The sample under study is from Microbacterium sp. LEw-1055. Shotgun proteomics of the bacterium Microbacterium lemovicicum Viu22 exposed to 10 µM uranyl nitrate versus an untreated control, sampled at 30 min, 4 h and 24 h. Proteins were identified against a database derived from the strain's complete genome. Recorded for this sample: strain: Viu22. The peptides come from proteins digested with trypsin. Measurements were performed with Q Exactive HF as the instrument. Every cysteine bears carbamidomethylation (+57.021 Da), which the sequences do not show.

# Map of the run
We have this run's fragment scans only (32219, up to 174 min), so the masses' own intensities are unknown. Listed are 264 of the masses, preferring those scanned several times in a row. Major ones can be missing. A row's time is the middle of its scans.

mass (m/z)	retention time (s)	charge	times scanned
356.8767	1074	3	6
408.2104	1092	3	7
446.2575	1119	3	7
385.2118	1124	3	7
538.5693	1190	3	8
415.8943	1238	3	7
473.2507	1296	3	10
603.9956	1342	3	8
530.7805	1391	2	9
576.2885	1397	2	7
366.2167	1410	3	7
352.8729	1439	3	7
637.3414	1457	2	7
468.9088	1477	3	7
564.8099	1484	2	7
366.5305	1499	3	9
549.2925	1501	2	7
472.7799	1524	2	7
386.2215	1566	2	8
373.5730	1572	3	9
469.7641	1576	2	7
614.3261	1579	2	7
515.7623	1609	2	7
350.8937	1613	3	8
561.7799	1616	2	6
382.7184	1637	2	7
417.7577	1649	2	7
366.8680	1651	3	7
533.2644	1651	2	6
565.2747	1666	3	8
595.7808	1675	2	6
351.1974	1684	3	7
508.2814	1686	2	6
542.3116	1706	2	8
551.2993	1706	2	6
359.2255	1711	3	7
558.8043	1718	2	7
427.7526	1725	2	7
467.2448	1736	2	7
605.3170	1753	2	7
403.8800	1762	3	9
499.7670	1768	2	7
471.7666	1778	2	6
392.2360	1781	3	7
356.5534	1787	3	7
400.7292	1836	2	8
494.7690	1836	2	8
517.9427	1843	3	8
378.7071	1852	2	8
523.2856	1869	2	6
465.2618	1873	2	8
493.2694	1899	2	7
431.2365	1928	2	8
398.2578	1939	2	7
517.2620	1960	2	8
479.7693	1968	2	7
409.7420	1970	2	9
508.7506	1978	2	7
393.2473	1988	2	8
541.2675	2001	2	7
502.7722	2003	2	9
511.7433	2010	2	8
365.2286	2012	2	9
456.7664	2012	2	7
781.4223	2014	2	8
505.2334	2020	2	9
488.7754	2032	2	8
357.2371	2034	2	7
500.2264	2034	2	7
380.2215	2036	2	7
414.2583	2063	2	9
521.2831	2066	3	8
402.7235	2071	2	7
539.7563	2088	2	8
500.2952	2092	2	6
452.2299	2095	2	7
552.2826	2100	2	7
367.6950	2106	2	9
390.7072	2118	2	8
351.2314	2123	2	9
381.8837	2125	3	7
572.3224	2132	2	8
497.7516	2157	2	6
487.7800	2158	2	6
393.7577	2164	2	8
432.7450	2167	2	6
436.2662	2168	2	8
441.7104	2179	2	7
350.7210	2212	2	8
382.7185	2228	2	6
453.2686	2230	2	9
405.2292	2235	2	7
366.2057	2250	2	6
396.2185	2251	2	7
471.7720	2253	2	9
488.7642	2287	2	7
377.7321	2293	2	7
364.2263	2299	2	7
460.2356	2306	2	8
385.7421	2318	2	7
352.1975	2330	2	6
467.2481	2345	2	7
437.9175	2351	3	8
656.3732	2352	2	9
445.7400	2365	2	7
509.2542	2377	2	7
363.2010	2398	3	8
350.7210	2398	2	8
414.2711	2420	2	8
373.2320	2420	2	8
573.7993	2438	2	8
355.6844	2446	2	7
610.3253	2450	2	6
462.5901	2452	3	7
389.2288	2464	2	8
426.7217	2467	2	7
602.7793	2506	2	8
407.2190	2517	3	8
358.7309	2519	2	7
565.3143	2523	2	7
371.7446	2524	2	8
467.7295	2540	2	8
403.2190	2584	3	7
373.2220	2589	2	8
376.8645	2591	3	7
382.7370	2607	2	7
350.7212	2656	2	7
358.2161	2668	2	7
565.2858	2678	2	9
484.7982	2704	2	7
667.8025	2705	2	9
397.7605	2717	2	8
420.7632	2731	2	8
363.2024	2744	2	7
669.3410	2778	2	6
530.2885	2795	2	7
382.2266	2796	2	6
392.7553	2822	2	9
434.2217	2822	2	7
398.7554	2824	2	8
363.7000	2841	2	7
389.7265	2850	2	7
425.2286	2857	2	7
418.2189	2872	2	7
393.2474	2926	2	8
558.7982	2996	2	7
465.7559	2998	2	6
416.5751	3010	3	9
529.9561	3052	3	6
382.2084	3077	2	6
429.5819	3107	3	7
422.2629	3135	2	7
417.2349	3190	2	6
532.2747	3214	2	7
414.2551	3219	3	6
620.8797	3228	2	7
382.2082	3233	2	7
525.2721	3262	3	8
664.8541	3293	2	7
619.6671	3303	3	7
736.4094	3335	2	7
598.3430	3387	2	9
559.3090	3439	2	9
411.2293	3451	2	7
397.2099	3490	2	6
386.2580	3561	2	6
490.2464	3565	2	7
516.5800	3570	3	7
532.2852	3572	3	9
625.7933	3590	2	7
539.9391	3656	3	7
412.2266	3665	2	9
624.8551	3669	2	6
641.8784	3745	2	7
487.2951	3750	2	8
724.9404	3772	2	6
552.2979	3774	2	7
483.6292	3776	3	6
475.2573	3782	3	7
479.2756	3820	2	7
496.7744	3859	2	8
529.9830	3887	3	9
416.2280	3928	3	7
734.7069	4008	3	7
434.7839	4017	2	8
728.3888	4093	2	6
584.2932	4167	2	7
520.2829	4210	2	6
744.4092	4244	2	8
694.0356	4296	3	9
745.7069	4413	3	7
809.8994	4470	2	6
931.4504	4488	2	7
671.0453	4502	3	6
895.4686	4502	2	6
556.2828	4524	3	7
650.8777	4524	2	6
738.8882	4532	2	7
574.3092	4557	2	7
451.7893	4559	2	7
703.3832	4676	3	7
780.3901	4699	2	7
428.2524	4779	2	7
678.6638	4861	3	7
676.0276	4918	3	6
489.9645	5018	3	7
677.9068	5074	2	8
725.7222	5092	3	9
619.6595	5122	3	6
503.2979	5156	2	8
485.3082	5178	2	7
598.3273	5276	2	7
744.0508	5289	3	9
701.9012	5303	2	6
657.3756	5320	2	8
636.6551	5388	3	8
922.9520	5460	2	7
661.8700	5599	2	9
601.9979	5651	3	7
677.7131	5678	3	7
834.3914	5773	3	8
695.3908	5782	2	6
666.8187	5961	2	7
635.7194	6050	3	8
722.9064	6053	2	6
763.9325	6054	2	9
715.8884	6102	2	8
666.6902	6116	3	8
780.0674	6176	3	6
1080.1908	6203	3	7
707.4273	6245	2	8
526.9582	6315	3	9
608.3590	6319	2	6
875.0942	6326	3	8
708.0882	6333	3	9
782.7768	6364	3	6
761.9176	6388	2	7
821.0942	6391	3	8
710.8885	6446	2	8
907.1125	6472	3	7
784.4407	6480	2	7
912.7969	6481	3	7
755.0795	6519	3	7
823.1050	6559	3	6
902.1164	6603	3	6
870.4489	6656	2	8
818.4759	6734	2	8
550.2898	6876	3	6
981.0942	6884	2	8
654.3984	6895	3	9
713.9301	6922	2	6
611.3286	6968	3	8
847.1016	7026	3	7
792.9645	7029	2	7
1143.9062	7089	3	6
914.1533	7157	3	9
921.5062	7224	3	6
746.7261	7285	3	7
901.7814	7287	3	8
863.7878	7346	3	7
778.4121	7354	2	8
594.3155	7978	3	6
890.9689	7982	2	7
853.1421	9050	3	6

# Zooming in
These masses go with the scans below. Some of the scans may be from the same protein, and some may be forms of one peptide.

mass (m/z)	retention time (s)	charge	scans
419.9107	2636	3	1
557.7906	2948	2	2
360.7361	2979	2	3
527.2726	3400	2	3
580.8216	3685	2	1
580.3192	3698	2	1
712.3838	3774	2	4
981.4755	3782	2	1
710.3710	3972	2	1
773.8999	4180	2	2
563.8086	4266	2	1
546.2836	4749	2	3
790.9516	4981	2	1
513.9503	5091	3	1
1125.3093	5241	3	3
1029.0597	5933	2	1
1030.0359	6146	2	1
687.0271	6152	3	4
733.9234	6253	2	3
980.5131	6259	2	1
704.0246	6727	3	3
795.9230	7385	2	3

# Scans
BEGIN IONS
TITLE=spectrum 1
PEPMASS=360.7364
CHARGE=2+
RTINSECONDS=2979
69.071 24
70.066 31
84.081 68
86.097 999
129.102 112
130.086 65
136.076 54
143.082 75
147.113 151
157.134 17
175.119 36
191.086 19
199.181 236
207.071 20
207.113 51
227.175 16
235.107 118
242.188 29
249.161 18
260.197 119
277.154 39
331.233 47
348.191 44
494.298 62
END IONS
Assignments: none made
Likeliest peptide: unknown

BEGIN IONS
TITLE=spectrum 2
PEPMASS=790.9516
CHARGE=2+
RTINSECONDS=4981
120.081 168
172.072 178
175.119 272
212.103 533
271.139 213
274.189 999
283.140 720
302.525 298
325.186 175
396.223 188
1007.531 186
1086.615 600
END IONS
Assignments: 175.119: y1, 212.103: int. PN, 274.189: y2, 283.140: int. PNA, 325.186: b3, 396.223: b4, 1086.615: y10
Likeliest peptide: IPNAVSPLTVTVDVR
Confidence: 90%

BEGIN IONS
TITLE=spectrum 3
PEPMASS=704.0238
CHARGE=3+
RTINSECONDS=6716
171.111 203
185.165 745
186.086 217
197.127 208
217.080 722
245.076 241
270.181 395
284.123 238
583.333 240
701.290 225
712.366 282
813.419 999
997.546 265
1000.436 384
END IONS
Assignments: 171.111: a2, 186.086: int. GQ, 284.123: int. PGE, 583.333: y5, 701.290: b7, 712.366: y6, 813.419: y7, 997.546: y9, 1000.436: b10
Likeliest peptide: TPGEMGQIADLALTELTHGR
Confidence: 90%

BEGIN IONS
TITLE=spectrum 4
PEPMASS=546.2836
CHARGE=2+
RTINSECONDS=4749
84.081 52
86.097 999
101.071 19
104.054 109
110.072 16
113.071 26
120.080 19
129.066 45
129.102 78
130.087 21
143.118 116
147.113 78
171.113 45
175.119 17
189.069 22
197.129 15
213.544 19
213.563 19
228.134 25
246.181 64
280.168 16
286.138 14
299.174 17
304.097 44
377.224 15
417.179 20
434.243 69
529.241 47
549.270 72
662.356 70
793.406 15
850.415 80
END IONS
Assignments: 84.081: Imm-K-17, 86.097: Imm-L/I, 101.071: a2, 104.054: Imm-M, 129.066: b2, 129.102: y1-18, 130.087: y1-17, 143.118: int. GL-28, 147.113: y1, 171.113: int. GL, 189.069: int. GM, 228.134: int. GLG, 246.181: y2, 286.138: int. LDG, 299.174: b4, 304.097: int. DGM, 377.224: y3, 417.179: int. GMLD, 434.243: y4, 549.270: y5, 662.356: y6, 793.406: y7, 850.415: y8
Likeliest peptide: AGLGMLDGMVK
Confidence: 99%

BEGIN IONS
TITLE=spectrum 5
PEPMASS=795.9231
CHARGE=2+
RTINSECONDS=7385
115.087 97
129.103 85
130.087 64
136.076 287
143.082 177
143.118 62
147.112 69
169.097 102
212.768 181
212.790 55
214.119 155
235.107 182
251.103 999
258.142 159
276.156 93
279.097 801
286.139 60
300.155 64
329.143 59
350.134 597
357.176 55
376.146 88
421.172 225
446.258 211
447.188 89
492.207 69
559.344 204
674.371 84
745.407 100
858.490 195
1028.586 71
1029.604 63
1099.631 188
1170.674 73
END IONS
Assignments: 115.087: int. AA-28, 129.103: y1-18, 130.087: y1-17, 136.076: Imm-Y, 143.082: int. AA, 147.112: y1, 214.119: int. AAA, 235.107: int. YA, 251.103: a2, 258.142: y2-18, 276.156: y2, 279.097: b2, 286.139: int. DLG, 300.155: int. LAD, 350.134: b3, 357.176: int. ADLG, 421.172: b4, 446.258: y4, 492.207: b5, 559.344: y5, 674.371: y6, 745.407: y7, 858.490: y8, 1099.631: y11, 1170.674: y12
Likeliest peptide: DYAAAAGILADLGIEK
Confidence: 99%

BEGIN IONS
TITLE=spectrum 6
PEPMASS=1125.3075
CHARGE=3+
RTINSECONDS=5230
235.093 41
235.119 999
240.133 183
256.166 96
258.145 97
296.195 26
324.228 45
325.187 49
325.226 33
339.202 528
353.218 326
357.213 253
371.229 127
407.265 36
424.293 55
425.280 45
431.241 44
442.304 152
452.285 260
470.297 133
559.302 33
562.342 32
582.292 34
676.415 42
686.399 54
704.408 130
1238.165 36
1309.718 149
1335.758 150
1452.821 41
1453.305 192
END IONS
Assignments: 235.119: int. PH, 240.133: int. GVT-18, 256.166: b3, 258.145: int. GVT, 325.187: int. PVQ, 339.202: b4-18, 357.213: b4, 371.229: int. GVTI, 431.241: int. PHPV, 442.304: a5, 452.285: b5-18, 470.297: b5, 559.302: int. PHPVQ, 582.292: int. PVQGEA, 676.415: a7, 686.399: b7-18, 704.408: b7, 1309.718: y15, 1335.758: y29(2+), 1452.821: y31(2+)
Likeliest peptide: VGVTIPHPVQGEAAAGVVLLRPASAGTGVIAGGPVR
Confidence: 60%

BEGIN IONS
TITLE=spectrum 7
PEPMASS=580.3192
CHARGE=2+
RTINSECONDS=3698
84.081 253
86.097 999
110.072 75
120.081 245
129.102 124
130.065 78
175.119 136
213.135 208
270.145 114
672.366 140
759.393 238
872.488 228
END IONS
Assignments: 86.097: Imm-L/I, 175.119: y1, 270.145: b3-18, 672.366: y6, 759.393: y7, 872.488: y8
Likeliest peptide: SSILSPTELGR
Confidence: 90%

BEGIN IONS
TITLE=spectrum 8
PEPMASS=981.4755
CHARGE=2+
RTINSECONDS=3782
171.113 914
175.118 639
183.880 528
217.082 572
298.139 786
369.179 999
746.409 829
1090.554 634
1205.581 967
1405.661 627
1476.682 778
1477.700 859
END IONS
Assignments: 171.113: b2, 175.118: y1, 217.082: int. DT, 369.179: b4-18, 746.409: y7, 1090.554: y11, 1205.581: y12, 1405.661: y14, 1476.682: y15
Likeliest peptide: VADTVAEADAASDQALASTR
Confidence: 90%

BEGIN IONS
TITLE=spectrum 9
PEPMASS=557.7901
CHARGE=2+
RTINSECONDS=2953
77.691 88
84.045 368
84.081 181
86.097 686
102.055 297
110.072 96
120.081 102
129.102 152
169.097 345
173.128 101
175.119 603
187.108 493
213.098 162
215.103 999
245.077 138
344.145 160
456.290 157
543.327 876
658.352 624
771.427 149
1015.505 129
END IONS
Assignments: 84.045: Imm-E-18, 86.097: Imm-L/I, 102.055: Imm-E, 169.097: int. PA, 175.119: y1, 187.108: a2, 215.103: b2, 245.077: int. DE, 344.145: b3, 456.290: y4, 543.327: y5, 658.352: y6, 1015.505: y9
Likeliest peptide: VDELDSPALR
Confidence: 99%

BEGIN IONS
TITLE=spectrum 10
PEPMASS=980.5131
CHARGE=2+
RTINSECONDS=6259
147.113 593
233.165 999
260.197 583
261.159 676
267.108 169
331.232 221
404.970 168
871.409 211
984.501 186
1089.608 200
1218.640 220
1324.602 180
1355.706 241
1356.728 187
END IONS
Assignments: 147.113: y1, 233.165: a2, 260.197: y2, 261.159: b2, 267.108: int. HE, 331.232: y3, 871.409: b7, 984.501: b8, 1089.608: y10, 1218.640: y11, 1355.706: y12
Likeliest peptide: FIASWHELQETVSTALK
Confidence: 99%

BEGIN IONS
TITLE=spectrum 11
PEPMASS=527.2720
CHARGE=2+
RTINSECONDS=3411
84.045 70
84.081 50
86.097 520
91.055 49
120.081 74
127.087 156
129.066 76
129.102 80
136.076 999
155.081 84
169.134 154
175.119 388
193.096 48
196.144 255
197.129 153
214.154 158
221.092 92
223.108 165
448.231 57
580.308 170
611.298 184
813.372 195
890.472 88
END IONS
Assignments: 84.045: Imm-E-18, 86.097: Imm-L/I, 127.087: int. GP-28, 136.076: Imm-Y, 155.081: int. GP, 169.134: int. PV-28, 175.119: y1, 193.096: a2, 197.129: int. PV, 221.092: b2, 580.308: y4, 890.472: y8
Likeliest peptide: YGGPVEYLR
Confidence: 98%

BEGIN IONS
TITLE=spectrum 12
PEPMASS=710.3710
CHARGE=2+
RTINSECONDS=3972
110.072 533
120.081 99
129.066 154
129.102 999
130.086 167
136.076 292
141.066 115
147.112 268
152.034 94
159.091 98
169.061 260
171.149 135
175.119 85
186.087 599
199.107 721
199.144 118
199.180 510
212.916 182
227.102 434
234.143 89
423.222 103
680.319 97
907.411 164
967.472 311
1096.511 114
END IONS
Assignments: 120.081: Imm-F, 129.102: y1-18, 130.086: y1-17, 147.112: y1, 199.180: a2, 423.222: y3, 680.319: y5, 967.472: y8, 1096.511: y9
Likeliest peptide: IIPESTVEQFEK
Confidence: 90%

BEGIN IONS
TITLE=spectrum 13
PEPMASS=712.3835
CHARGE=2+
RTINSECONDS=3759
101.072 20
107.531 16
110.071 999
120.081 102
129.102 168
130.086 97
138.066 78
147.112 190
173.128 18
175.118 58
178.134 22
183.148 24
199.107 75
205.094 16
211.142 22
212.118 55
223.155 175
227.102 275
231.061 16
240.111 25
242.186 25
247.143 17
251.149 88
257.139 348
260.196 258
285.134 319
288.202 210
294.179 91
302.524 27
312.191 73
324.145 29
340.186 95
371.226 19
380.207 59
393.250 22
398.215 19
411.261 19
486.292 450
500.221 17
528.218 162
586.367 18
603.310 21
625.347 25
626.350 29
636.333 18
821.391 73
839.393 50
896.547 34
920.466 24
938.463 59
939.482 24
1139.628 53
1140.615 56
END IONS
Assignments: 110.071: Imm-H, 120.081: Imm-F, 129.102: y1-18, 130.086: y1-17, 147.112: y1, 183.148: int. PL-28, 199.107: int. EP-28, 211.142: int. PL, 227.102: int. EP, 242.186: y2-18, 257.139: a2, 260.196: y2, 285.134: b2, 294.179: int. PLT-18, 312.191: int. PLT, 324.145: b3-18, 340.186: int. EPL, 371.226: y3-18, 411.261: int. PLTV, 486.292: y4, 500.221: a5, 528.218: b5, 821.391: b8-18, 839.393: b8, 896.547: y8, 920.466: b9-18, 938.463: b9, 1139.628: y11
Likeliest peptide: HFGGEPLTVPEIK
Confidence: 99%

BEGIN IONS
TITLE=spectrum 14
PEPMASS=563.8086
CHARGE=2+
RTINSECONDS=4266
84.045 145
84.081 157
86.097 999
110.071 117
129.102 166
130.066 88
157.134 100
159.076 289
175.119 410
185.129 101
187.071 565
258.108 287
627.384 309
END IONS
Assignments: 84.045: Imm-E-18, 86.097: Imm-L/I, 157.134: int. AI-28, 159.076: a2, 175.119: y1, 185.129: int. AI, 187.071: b2, 258.108: b3, 627.384: y5
Likeliest peptide: DAAIEPLLER
Confidence: 90%

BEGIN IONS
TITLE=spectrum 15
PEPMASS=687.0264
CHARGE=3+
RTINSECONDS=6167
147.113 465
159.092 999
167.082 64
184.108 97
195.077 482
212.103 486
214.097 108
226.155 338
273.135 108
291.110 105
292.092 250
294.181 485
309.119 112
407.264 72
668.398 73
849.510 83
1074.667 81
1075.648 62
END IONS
Assignments: 147.113: y1, 159.092: Imm-W, 184.108: a2, 195.077: b2-17, 212.103: b2, 226.155: int. PK, 294.181: y2, 309.119: b3-17, 407.264: y3, 668.398: int. PKLETV, 849.510: y7
Likeliest peptide: NPNWWGETPKLETVLFK
Confidence: 90%

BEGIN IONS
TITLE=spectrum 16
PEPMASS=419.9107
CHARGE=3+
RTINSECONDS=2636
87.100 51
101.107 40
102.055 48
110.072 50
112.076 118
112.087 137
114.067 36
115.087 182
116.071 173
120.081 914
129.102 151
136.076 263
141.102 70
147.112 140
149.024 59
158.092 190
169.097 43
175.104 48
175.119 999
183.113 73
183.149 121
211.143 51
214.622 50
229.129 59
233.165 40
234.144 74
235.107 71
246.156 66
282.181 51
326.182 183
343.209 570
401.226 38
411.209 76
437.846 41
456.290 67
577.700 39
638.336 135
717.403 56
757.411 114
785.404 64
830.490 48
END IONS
Assignments: 112.087: Imm-R-17, 120.081: Imm-F, 141.102: int. PA-28, 158.092: y1-17, 169.097: int. PA, 175.119: y1, 183.149: int. LP-28, 211.143: int. LP, 214.622: b3(2+), 229.129: y2-17, 246.156: y2, 282.181: int. LPA, 326.182: y3-17, 343.209: y3, 411.209: b3-17, 456.290: y4, 638.336: b6-17, 717.403: y7, 785.404: b7-17, 830.490: y8
Likeliest peptide: RRDLGGFLPAR
Confidence: 99%

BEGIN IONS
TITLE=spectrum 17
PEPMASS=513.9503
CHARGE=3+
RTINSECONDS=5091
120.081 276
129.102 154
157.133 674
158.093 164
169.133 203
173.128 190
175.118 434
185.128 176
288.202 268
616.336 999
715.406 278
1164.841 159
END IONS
Assignments: 157.133: a2, 158.093: y1-17, 175.118: y1, 185.128: b2, 288.202: y2, 616.336: y6, 715.406: y7
Likeliest peptide: ALEDLSPVVGAAEIR
Confidence: 90%

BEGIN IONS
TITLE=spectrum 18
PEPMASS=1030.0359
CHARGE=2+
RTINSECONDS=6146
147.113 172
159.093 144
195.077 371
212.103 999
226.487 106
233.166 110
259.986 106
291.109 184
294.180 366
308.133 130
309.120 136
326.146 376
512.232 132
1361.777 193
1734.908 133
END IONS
The same neutral mass as scan 15, at another charge and at about the same time. Recurring here: that scan's b2, y1 and y2.
Assignments: 147.113: y1, 159.093: Imm-W, 195.077: b2-17, 212.103: b2, 294.180: y2, 308.133: b3-18, 309.120: b3-17, 326.146: b3, 512.232: b4, 1361.777: y12
Likeliest peptide: NPNWWGETPKLETVLFK
Confidence: 90%

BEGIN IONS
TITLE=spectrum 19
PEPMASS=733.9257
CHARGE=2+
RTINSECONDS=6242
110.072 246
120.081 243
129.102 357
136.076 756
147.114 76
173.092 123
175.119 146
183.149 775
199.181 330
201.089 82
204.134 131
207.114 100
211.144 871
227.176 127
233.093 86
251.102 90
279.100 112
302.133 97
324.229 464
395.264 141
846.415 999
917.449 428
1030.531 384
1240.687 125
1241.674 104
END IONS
Assignments: 175.119: y1, 183.149: int. LP-28, 199.181: a2, 211.144: int. LP, 227.176: b2, 324.229: b3, 395.264: int. PLLA, 846.415: y8, 917.449: y9, 1030.531: y10, 1240.687: y12
Likeliest peptide: ILPLLAPMSEVAGR
Confidence: 90%

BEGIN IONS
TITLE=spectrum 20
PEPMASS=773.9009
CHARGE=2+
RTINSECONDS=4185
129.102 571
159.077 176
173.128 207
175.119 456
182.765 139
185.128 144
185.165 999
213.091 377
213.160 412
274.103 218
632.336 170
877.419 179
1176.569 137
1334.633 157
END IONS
Assignments: 159.077: int. SA, 175.119: y1, 185.128: int. AL, 185.165: a2, 213.160: b2, 274.103: int. SAD, 632.336: y6, 877.419: y8, 1176.569: y11, 1334.633: y13
Likeliest peptide: LVSADALNMGVTAER
Confidence: 90%

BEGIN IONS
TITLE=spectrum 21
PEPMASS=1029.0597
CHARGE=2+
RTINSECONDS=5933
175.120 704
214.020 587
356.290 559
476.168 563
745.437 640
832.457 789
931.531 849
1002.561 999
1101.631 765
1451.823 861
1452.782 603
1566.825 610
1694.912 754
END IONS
Assignments: 175.120: y1, 832.457: y8, 931.531: y9, 1002.561: y10, 1101.631: y11, 1451.823: y15
Likeliest peptide: VAFATDGPPVVAVSGISLEAR isolated at M+1
Confidence: 90%

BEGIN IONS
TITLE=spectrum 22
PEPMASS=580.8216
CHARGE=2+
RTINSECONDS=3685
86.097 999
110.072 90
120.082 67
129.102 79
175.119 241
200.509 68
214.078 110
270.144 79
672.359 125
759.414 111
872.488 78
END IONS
Assignments: 86.097: Imm-L/I, 175.119: y1, 270.144: b3-18, 672.359: y6, 759.414: y7, 872.488: y8
Likeliest peptide: SSILSPTELGR isolated at M+1
Confidence: 90%

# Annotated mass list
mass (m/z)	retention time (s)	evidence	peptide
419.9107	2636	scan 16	RRDLGGFLPAR
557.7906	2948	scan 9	VDELDSPALR
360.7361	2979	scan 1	unlabelled
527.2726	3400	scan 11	YGGPVEYLR
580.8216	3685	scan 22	SSILSPTELGR isolated at M+1
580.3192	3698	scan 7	SSILSPTELGR
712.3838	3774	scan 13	HFGGEPLTVPEIK
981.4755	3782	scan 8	VADTVAEADAASDQALASTR
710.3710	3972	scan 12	IIPESTVEQFEK
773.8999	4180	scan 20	LVSADALNMGVTAER
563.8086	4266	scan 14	DAAIEPLLER
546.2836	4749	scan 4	AGLGMLDGMVK
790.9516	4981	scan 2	IPNAVSPLTVTVDVR
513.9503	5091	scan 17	ALEDLSPVVGAAEIR
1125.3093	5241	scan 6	VGVTIPHPVQGEAAAGVVLLRPASAGTGVIAGGPVR (uncertain)
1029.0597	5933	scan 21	VAFATDGPPVVAVSGISLEAR isolated at M+1
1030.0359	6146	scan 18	NPNWWGETPKLETVLFK
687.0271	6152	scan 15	NPNWWGETPKLETVLFK
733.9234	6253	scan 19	ILPLLAPMSEVAGR
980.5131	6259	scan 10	FIASWHELQETVSTALK
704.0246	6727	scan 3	TPGEMGQIADLALTELTHGR
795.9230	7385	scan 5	DYAAAAGILADLGIEK